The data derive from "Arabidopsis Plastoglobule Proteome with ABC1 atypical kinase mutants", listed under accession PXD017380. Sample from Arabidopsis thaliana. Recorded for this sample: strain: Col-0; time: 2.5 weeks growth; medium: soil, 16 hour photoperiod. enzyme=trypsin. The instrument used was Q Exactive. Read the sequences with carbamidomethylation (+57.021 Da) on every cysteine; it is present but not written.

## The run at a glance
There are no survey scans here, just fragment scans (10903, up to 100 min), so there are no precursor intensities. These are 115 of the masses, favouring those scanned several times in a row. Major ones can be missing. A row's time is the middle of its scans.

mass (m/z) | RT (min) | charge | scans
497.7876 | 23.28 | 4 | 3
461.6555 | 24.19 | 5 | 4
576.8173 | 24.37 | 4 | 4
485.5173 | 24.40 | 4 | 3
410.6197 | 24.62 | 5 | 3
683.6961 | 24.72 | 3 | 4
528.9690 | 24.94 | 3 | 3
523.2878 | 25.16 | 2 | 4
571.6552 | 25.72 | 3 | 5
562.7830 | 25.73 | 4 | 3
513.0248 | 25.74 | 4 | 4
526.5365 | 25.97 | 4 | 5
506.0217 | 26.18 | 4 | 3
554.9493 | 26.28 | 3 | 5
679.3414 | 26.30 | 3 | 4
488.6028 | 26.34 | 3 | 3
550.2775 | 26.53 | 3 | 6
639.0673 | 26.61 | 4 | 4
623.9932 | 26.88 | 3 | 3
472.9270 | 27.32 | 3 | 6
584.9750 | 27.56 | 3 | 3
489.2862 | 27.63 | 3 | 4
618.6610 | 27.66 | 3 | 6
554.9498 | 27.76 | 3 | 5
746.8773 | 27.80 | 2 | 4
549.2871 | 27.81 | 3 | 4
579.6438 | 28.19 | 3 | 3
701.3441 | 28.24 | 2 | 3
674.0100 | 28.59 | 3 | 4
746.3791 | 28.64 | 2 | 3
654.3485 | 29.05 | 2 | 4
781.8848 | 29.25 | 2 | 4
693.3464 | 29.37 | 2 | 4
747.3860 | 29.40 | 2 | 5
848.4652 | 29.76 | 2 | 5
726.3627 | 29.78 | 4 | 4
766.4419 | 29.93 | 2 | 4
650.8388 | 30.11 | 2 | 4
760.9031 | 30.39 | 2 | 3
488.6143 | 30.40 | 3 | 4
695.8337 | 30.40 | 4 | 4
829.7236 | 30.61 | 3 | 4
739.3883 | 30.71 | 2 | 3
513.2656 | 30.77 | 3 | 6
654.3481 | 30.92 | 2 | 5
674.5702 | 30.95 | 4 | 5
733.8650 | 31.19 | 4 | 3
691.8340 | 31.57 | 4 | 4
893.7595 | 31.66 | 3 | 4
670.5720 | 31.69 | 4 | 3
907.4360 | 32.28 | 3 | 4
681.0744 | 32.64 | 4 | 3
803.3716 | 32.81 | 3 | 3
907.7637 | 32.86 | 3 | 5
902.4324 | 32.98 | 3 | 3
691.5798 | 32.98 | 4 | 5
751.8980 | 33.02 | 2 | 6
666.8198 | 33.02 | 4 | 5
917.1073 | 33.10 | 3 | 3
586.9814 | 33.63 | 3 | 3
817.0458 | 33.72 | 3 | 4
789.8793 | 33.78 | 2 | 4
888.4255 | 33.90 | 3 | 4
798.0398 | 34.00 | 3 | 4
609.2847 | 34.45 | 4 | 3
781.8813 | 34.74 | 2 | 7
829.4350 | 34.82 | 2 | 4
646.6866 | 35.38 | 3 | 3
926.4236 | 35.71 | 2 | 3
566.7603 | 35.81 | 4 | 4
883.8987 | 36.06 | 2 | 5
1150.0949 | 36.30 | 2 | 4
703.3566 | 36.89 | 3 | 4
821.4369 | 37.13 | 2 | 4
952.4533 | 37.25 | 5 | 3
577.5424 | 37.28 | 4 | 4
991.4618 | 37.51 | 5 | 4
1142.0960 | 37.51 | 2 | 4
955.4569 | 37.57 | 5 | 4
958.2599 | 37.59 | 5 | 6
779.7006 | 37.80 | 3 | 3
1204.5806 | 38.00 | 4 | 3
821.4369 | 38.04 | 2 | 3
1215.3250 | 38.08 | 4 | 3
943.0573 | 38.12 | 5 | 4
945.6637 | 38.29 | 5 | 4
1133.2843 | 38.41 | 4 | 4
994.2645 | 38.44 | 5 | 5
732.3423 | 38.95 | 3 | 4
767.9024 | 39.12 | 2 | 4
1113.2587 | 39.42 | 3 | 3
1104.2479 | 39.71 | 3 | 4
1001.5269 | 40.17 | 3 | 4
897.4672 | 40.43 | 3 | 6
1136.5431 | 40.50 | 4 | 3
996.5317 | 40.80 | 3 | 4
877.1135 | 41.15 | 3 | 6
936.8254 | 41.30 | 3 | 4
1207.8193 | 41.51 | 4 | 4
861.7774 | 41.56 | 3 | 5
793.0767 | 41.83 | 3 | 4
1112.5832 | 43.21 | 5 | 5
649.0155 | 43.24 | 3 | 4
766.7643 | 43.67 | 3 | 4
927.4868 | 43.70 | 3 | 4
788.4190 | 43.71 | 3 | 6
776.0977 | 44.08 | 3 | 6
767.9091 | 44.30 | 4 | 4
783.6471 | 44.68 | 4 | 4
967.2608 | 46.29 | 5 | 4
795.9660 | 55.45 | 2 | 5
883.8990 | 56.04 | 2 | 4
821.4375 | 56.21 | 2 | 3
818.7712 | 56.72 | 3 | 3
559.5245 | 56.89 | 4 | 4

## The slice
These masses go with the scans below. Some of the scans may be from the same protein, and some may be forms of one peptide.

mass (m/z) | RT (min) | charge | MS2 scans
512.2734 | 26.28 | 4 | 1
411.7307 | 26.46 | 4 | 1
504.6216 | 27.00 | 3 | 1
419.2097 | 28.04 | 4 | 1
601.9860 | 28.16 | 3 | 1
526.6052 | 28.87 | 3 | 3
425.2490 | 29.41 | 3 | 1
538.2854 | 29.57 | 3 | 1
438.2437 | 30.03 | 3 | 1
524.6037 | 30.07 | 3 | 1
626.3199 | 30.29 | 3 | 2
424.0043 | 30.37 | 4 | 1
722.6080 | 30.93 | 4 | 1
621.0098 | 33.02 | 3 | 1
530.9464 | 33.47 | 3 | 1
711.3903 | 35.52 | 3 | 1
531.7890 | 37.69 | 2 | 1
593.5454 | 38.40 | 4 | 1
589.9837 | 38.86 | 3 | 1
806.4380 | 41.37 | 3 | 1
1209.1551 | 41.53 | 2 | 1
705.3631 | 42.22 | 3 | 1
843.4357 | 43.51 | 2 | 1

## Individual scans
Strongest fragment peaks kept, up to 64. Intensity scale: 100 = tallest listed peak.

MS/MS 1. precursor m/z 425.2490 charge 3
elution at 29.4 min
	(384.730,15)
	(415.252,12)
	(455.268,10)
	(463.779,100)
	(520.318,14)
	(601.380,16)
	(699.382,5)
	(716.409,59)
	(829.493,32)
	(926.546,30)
Interpreted peaks: 463.779: y8(2+), 716.409: y6, 829.493: y7, 926.546: y8, 601.380: y5, 520.318: y9(2+), 415.252: y7(2+), 455.268: y8-17(2+), 699.382: y6-17
Suggested sequence: YALPIDNKAIR (0.99)
Source protein: Peptidyl-prolyl cis-trans isomerase CYP38, chloroplastic (CYP38, Q9SSA5)

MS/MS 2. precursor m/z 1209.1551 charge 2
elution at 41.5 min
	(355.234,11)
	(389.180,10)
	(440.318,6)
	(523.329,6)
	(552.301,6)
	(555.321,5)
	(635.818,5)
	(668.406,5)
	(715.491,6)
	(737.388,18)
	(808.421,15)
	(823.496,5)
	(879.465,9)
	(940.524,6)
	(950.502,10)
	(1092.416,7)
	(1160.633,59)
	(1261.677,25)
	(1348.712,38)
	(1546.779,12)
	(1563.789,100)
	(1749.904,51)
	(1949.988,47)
Interpreted peaks: 1563.789: y15, 1160.633: y11, 1749.904: y17, 1949.988: y19, 1348.712: y13, 1261.677: y12, 737.388: y6, 808.421: y7, 1546.779: y15-17, 355.234: b4, 950.502: y9, 879.465: y8, 552.301: y4, 668.406: b7
Suggested sequence: LALGLAESVSQSTPIAAAANELYK (0.99)
Source protein: Glyoxylate/succinic semialdehyde reductase 2, chloroplastic (GLYR2, F4I907)

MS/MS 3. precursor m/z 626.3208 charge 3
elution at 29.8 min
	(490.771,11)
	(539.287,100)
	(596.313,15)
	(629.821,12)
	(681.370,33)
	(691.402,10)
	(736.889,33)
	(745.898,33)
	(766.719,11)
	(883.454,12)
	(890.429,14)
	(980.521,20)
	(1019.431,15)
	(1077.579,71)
Interpreted peaks: 539.287: y10(2+), 1077.579: y10, 745.898: y14(2+), 681.370: y13(2+), 736.889: y14-18(2+), 980.521: y9, 596.313: y11(2+), 883.454: y8, 490.771: y9(2+)
Suggested sequence: SAEVEGLNPPHDLVNSAK (0.90)
Source protein: Uncharacterized protein F22O6_50 (F22O6_50, Q9SVD8)

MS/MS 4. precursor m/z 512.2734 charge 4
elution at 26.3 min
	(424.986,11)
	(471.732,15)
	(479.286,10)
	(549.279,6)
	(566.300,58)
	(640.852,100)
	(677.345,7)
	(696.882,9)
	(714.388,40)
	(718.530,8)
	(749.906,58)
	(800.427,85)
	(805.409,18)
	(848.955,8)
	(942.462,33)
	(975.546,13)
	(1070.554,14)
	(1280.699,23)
Interpreted peaks: 640.852: y10(2+), 800.427: y13(2+), 749.906: y12(2+), 566.300: y14(3+), 714.388: y11(2+), 942.462: y7, 1280.699: y10, 805.409: y6, 471.732: y7(2+), 1070.554: y8, 848.955: y14(2+), 677.345: y5, 549.279: y4
Suggested sequence: SVYPTAFPLKHQQKDMR (0.99)
Source protein: Glyoxylate/succinic semialdehyde reductase 2, chloroplastic (GLYR2, F4I907)

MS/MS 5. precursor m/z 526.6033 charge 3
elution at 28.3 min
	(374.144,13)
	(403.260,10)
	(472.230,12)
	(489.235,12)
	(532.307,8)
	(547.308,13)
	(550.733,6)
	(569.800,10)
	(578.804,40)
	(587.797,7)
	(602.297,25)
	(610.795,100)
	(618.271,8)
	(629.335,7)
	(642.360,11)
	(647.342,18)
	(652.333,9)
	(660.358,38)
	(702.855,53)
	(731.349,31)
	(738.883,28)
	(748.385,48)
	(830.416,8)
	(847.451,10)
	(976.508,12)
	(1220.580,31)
Interpreted peaks: 610.795: y11(2+), 748.385: y7, 1220.580: y11, 731.349: b6, 602.297: b5, 647.342: y6, 976.508: y9, 403.260: y4, 847.451: y8, 532.307: y5, 830.416: b7, 629.335: y6-18
Suggested sequence: IPFPM[+15.9949]EVTDEKGAK (0.99)
Source protein: Glutamyl-tRNA reductase-binding protein, chloroplastic (GLUTRBP, Q9LU39)

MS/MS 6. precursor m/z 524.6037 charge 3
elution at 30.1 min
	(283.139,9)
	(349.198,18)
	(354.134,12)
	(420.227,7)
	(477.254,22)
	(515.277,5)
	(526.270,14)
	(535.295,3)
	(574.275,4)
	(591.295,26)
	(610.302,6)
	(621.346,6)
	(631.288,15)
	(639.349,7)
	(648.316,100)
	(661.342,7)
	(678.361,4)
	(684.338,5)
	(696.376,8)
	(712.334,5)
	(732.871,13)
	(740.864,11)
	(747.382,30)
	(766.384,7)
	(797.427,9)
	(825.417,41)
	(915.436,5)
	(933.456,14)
Interpreted peaks: 648.316: y7, 825.417: b7, 747.382: y8, 591.295: y6, 477.254: y5, 631.288: y7-17, 526.270: b4, 933.456: y10, 797.427: a7, 696.376: b6, 420.227: y4, 639.349: b5, 621.346: b5-18, 915.436: y10-18, 678.361: b6-18, 574.275: y6-17
Suggested sequence: SKFYLGEVGNGAAMK (0.99)
Source protein: Glyoxylate/succinic semialdehyde reductase 2, chloroplastic (GLYR2, F4I907)

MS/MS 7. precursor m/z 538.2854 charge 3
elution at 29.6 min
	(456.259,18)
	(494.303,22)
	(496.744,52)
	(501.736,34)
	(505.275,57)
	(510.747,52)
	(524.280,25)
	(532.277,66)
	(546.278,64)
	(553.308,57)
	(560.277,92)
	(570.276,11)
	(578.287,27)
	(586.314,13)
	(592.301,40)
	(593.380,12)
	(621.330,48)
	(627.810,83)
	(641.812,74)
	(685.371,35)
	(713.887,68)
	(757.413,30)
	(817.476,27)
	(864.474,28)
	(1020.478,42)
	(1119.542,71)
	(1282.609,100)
Interpreted peaks: 1282.609: b11, 560.277: b10(2+), 641.812: b11(2+), 1119.542: b10, 713.887: y12(2+), 532.277: parent-18(3+), 505.275: y13(3+), 510.747: b9(2+), 621.330: y10(2+), 1020.478: b9, 685.371: y11(2+), 501.736: b9-18(2+), 757.413: y13(2+), 494.303: y4
Suggested sequence: [+42.0106]-GSGKERDTFVYLAK (0.99)
Source protein: phosphoenolpyruvate carboxylase (AT9943_LOCUS9249, A0A7G2EJX0)

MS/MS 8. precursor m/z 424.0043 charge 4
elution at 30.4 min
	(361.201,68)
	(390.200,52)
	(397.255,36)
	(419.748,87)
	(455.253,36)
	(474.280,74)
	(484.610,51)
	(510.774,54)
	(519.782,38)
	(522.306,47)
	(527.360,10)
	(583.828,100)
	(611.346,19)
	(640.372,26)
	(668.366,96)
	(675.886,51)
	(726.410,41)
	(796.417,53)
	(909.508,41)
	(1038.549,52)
Interpreted peaks: 583.828: y9(2+), 668.366: y5, 419.748: parent-17(4+), 474.280: y3, 361.201: y2, 510.774: y8-18(2+), 796.417: y6, 390.200: y6-17(2+), 1038.549: y8, 675.886: y11(2+), 484.610: y12(3+), 522.306: y13(3+), 909.508: y7, 726.410: y12(2+), 519.782: y8(2+), 455.253: y7(2+), 640.372: y10(2+), 611.346: y4, 527.360: b5
Suggested sequence: KITALKELQGHIWR (0.99)
Source protein: Probable bifunctional methylthioribulose-1-phosphate dehydratase/enolase-phosphatase E1 (At5g53850, Q9FN41)

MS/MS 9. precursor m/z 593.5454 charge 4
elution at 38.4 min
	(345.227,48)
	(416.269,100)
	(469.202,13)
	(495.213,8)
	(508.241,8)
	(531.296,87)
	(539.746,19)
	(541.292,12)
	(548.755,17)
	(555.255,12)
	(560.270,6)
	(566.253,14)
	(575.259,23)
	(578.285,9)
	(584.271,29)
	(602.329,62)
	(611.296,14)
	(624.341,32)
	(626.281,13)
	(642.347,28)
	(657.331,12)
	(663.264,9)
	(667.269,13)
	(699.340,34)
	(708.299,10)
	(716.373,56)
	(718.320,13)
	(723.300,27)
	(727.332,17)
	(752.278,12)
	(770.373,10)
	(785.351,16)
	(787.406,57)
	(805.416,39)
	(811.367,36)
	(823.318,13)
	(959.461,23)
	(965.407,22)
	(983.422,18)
Interpreted peaks: 416.269: y4, 531.296: y5, 602.329: y6, 787.406: y8, 716.373: y7, 345.227: y3, 805.416: b7, 699.340: y7-17, 624.341: b6-18, 584.271: y12(2+), 642.347: b6, 575.259: y12-18(2+), 965.407: y10-18, 539.746: y11-18(2+), 983.422: y10, 727.332: y15(2+), 548.755: y11(2+), 718.320: y15-18(2+), 541.292: b5, 770.373: y8-17
Suggested sequence: VQLAETYLSQAALGDANADAIGR with an aluminium ion in place of three protons (+23.958 Da); the site is not settled (0.90)
Source protein: Ribulose bisphosphate carboxylase/oxygenase activase, chloroplastic (RCA, P10896)

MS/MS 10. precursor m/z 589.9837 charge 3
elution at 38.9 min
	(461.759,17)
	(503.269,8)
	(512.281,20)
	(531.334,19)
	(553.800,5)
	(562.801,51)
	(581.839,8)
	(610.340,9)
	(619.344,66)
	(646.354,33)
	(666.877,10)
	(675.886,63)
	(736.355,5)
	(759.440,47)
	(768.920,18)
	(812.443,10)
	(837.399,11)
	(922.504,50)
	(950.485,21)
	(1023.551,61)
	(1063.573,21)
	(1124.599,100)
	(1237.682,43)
Interpreted peaks: 1124.599: y9, 619.344: y10(2+), 675.886: y11(2+), 1023.551: y8, 562.801: y9(2+), 922.504: y7, 759.440: y6, 1237.682: y10, 646.354: y5, 512.281: y8(2+), 768.920: y12(2+), 461.759: y7(2+), 666.877: y11-18(2+), 812.443: y13(2+), 610.340: y10-18(2+), 503.269: y8-18(2+), 553.800: y9-18(2+)
Suggested sequence: GSSWLLTTYLDKDLR (0.99)
Source protein: Probable plastid-lipid-associated protein 3, chloroplastic (PAP3, O82291)

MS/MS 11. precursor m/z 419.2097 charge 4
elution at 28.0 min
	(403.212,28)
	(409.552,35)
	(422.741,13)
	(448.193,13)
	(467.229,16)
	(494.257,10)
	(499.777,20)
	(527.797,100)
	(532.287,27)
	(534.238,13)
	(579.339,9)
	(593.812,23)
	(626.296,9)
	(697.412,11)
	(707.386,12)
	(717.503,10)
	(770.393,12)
Interpreted peaks: 409.552: y9(3+), 532.287: y8(2+), 534.238: b8(2+), 448.193: b4, 494.257: y4, 626.296: b10(2+)
Suggested sequence: M[+15.9949]KGDYHRYLAEFK (0.90)
Source protein: 14-3-3-like protein GF14 chi (GRF1, P42643) (or a close relative)

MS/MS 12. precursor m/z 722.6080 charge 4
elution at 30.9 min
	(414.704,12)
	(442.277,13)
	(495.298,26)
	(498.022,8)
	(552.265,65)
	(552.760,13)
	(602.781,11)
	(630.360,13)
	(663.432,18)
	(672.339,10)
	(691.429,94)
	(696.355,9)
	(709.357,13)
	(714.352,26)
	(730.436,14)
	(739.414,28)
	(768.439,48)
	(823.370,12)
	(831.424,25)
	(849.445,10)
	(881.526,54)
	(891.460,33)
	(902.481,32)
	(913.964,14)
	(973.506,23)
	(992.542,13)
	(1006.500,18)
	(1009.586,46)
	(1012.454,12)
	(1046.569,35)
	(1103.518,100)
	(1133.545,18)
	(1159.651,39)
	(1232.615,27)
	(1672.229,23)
Interpreted peaks: no assignments
Suggested sequence: no reliable match

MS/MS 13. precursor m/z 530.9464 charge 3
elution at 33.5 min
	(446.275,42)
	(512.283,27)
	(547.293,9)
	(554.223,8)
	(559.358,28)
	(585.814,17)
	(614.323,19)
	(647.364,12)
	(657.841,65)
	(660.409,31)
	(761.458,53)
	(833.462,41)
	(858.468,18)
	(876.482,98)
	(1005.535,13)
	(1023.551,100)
Interpreted peaks: 1023.551: y9, 876.482: y8, 657.841: y12(2+), 761.458: y7, 446.275: y4, 660.409: y6, 559.358: y5, 512.283: y9(2+), 614.323: y11(2+), 858.468: y8-18, 585.814: y10(2+), 1005.535: y9-18
Suggested sequence: YISGFFDTTIGNKK (0.99)
Source protein: Probable bifunctional methylthioribulose-1-phosphate dehydratase/enolase-phosphatase E1 (At5g53850, Q9FN41)

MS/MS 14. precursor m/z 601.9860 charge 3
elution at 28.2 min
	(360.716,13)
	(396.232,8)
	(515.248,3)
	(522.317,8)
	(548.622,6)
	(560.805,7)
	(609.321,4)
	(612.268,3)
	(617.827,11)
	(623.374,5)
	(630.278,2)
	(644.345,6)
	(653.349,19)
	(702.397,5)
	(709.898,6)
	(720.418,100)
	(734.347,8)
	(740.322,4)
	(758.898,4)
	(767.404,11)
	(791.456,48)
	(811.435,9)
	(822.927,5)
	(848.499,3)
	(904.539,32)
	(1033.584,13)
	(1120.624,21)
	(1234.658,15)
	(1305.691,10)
Interpreted peaks: 720.418: y6, 791.456: y7, 904.539: y8, 1120.624: y10, 653.349: y12(2+), 1234.658: y11, 360.716: y6(2+), 1033.584: y9, 767.404: y14(2+), 617.827: y11(2+), 1305.691: y12, 522.317: y4, 396.232: y7(2+), 560.805: y10(2+), 709.898: y13(2+), 644.345: y12-18(2+), 822.927: y15-17(2+), 623.374: y5, 702.397: y6-18, 758.898: y14-17(2+), 609.321: y11-17(2+)
Suggested sequence: AAQDIANSELAPTHPIR (0.99)
Source protein: 14-3-3-like protein GF14 chi (GRF1, P42643)

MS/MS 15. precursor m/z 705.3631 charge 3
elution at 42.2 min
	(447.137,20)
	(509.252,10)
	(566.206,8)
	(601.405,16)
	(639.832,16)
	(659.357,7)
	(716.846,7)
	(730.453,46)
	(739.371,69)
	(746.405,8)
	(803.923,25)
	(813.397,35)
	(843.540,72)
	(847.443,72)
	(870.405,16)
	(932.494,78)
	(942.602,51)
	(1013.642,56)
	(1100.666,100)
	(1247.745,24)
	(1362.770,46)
Interpreted peaks: 1100.666: y11, 932.494: y18(2+), 843.540: y8, 847.443: y16(2+), 1013.642: y10, 942.602: y9, 730.453: y7, 1362.770: y13, 803.923: y15(2+), 1247.745: y12, 447.137: internal-SDED, 601.405: y6, 746.405: y14(2+)
Suggested sequence: SYGLSDEDFSAVIEALKAAK (0.99)
Source protein: Glyoxylate/succinic semialdehyde reductase 2, chloroplastic (GLYR2, F4I907)

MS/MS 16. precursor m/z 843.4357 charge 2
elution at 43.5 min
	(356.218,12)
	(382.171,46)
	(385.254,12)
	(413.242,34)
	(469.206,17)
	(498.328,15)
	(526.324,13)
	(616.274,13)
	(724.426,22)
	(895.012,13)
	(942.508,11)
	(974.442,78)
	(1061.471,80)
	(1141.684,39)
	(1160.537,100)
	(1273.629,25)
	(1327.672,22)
Interpreted peaks: 1160.537: y10, 1061.471: y9, 974.442: y8, 382.171: y3, 413.242: b4, 1273.629: y11, 469.206: y4, 498.328: a5, 526.324: b5, 616.274: y5, 356.218: internal-LLE
Suggested sequence: GLLEIVSPNFFSPHE (0.99)
Source protein: Uncharacterized protein F22O6_50 (F22O6_50, Q9SVD8)

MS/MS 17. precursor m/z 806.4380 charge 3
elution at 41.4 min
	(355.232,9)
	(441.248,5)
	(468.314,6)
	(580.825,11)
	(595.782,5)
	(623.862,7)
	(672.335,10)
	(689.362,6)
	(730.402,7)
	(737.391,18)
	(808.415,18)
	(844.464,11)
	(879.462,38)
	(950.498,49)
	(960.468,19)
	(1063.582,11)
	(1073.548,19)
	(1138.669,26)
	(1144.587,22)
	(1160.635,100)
The same neutral mass as scan 2, at another charge and at about the same time. Recurring here: scan 2's b4, y6, y7, y8, y9 and y11.
Interpreted peaks: 1160.635: y11, 950.498: y9, 879.462: y8, 808.415: y7, 737.391: y6, 580.825: y11(2+), 1063.582: y10, 355.232: b4, 468.314: b5
Suggested sequence: LALGLAESVSQSTPIAAAANELYK (0.90)
Source protein: Glyoxylate/succinic semialdehyde reductase 2, chloroplastic (GLYR2, F4I907)

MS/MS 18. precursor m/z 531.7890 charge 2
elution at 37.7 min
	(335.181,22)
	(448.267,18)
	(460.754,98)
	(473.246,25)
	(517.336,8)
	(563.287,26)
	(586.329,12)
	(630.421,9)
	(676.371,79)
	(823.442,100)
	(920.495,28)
Interpreted peaks: 823.442: y7, 460.754: y8(2+), 676.371: y6, 920.495: y8, 563.287: y5, 473.246: internal-LDIM, 335.181: y3, 448.267: y4, 586.329: internal-PFLDI
Suggested sequence: AAPFLDIMGK (0.99)
Source protein: Glyoxylate/succinic semialdehyde reductase 2, chloroplastic (GLYR2, F4I907)

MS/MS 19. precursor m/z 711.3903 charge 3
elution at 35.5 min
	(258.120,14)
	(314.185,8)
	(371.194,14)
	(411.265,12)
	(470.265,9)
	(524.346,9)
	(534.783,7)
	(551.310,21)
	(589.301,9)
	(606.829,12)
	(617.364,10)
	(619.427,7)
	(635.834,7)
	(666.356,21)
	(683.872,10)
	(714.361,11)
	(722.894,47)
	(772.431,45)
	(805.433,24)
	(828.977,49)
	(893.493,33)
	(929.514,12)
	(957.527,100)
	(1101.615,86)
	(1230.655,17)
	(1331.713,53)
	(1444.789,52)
Interpreted peaks: 957.527: y19(2+), 1101.615: y11, 1331.713: y13, 1444.789: y14, 828.977: y16(2+), 722.894: y14(2+), 772.431: y15(2+), 893.493: y17(2+), 805.433: y8, 666.356: y13(2+), 551.310: y11(2+), 1230.655: y12, 371.194: internal-GAEL, 606.829: y12-18(2+), 617.364: y6, 683.872: b14-18(2+), 589.301: b6
Suggested sequence: AFGAELVLTEPAKGMTGAIQK (0.99)
Source protein: Cysteine synthase, chloroplastic/chromoplastic (OASB, P47999)

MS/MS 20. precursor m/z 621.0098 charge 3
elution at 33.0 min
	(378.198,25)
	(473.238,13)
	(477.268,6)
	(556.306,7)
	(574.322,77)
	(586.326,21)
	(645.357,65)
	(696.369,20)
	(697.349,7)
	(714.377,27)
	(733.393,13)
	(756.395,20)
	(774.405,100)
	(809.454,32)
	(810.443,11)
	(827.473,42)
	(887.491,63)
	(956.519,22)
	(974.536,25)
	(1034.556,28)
Interpreted peaks: 774.405: y8, 574.322: y6, 645.357: y7, 887.491: y9, 827.473: b8, 809.454: b8-18, 1034.556: y10, 714.377: b7, 378.198: y4, 974.536: b9, 956.519: b9-18, 586.326: b5, 756.395: y8-18, 696.369: b7-18, 810.443: y16(2+), 697.349: b7-17, 556.306: y6-18, 477.268: y5
Suggested sequence: QIKDTGALFLEAPVSGSK (0.99)
Source protein: Glyoxylate/succinic semialdehyde reductase 2, chloroplastic (GLYR2, F4I907)

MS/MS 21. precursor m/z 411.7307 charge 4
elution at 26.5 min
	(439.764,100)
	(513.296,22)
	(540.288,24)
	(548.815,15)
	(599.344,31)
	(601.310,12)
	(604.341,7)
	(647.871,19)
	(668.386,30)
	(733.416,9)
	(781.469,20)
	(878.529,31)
Against scan 4, the neutral mass is about 402.17 Da lighter. Shifted by that mass, divided by the ion's charge: that scan's y7 to 540.288 (y4 here), y8 to 668.386 (y5 here), y10 to 878.529 (y7 here), y10(2+) to 439.764 (y7(2+) here), y11(2+) to 513.296 (y8(2+) here).
Interpreted peaks: 439.764: y7(2+), 599.344: y10(2+), 878.529: y7, 668.386: y5, 540.288: y4, 513.296: y8(2+), 781.469: y6, 647.871: y11(2+), 548.815: y9(2+), 601.310: b6-18
Suggested sequence: SVYPTAFPLKHQQK (0.99)
Source protein: Glyoxylate/succinic semialdehyde reductase 2, chloroplastic (GLYR2, F4I907)

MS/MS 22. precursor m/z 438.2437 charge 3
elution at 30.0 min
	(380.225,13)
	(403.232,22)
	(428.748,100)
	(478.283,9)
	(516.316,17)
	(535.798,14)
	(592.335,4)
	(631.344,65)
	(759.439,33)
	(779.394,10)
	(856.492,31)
Interpreted peaks: 428.748: y7(2+), 631.344: y5, 759.439: y6, 856.492: y7, 403.232: y3, 516.316: y4, 535.798: y9(2+), 380.225: y6(2+), 779.394: b7-18, 478.283: y8(2+), 592.335: y10(2+)
Suggested sequence: ELDVPKDIVER (0.99)
Source protein: Probable transcriptional regulatory protein At2g25830 (At2g25830, O82314)

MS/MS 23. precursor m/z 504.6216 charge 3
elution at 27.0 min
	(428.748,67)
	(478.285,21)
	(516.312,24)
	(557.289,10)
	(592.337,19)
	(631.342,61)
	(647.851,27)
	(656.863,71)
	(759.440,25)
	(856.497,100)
Compared with scan 22, this peptide measures about 199.13 Da heavier. The peaks in common include that scan's y4, y5, y6, y7, y7(2+), y8(2+) and y10(2+).
Interpreted peaks: 856.497: y7, 656.863: y11(2+), 428.748: y7(2+), 631.342: y5, 647.851: y11-18(2+), 759.440: y6, 516.312: y4, 478.285: y8(2+), 592.337: y10(2+), 557.289: b5
Suggested sequence: AKELDVPKDIVER (0.99)
Source protein: Probable transcriptional regulatory protein At2g25830 (At2g25830, O82314)

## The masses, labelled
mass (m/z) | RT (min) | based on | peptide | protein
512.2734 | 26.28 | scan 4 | SVYPTAFPLKHQQKDMR | GLYR2
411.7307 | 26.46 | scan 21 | SVYPTAFPLKHQQK | GLYR2
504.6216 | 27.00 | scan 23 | AKELDVPKDIVER | At2g25830
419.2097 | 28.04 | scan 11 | M[+15.9949]KGDYHRYLAEFK | GRF1 (or a close relative)
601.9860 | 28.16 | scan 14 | AAQDIANSELAPTHPIR | GRF1
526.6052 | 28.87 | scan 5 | IPFPM[+15.9949]EVTDEKGAK | GLUTRBP
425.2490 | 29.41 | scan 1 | YALPIDNKAIR | CYP38
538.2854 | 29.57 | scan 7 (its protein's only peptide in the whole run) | [+42.0106]-GSGKERDTFVYLAK | phosphoenolpyruvate carboxylase (A0A7G2EJX0) (rests on one peptide)
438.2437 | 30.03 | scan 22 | ELDVPKDIVER | At2g25830
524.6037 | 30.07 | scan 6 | SKFYLGEVGNGAAMK | GLYR2
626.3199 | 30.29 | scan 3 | SAEVEGLNPPHDLVNSAK | Uncharacterized protein F22O6_50 (Q9SVD8)
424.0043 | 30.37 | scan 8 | KITALKELQGHIWR | At5g53850
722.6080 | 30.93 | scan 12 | unassigned | -
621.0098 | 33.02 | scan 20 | QIKDTGALFLEAPVSGSK | GLYR2
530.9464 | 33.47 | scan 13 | YISGFFDTTIGNKK | At5g53850
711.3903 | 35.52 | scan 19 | AFGAELVLTEPAKGMTGAIQK | OASB
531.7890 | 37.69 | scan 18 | AAPFLDIMGK | GLYR2
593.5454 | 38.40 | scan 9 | VQLAETYLSQAALGDANADAIGR with an aluminium ion in place of three protons (+23.958 Da); the site is not settled | RCA
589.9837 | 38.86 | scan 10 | GSSWLLTTYLDKDLR | PAP3
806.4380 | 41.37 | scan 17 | LALGLAESVSQSTPIAAAANELYK | GLYR2
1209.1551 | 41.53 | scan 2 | LALGLAESVSQSTPIAAAANELYK | GLYR2
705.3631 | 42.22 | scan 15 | SYGLSDEDFSAVIEALKAAK | GLYR2
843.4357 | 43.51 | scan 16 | GLLEIVSPNFFSPHE | Uncharacterized protein F22O6_50 (Q9SVD8)

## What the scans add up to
- Scans 2, 4, 6, 15, 17, 18, 20 and 21: 7 peptides of Glyoxylate/succinic semialdehyde reductase 2, chloroplastic (GLYR2, F4I907). These scans cover residues 173-190, 212-236, 291-331 and 335-354 of its 358 residues.
- Scans 3 and 16: 2 peptides of Uncharacterized protein F22O6_50 (F22O6_50, Q9SVD8). These scans cover residues 101-118 and 329-343 of its 343 residues.
- Scans 8 and 13: 2 peptides of Probable bifunctional methylthioribulose-1-phosphate dehydratase/enolase-phosphatase E1 (At5g53850, Q9FN41). These scans cover residues 359-372 and 428-441 of its 507 residues.
- Scans 11 and 14: 2 peptides of 14-3-3-like protein GF14 chi (GRF1, P42643). These scans cover residues 132-144 and 162-178 of its 267 residues. 1 of the peptides could also come from a close relative.
- Scans 22 and 23: 2 peptides of Probable transcriptional regulatory protein At2g25830 (At2g25830, O82314). These scans cover residues 137-149 of its 331 residues.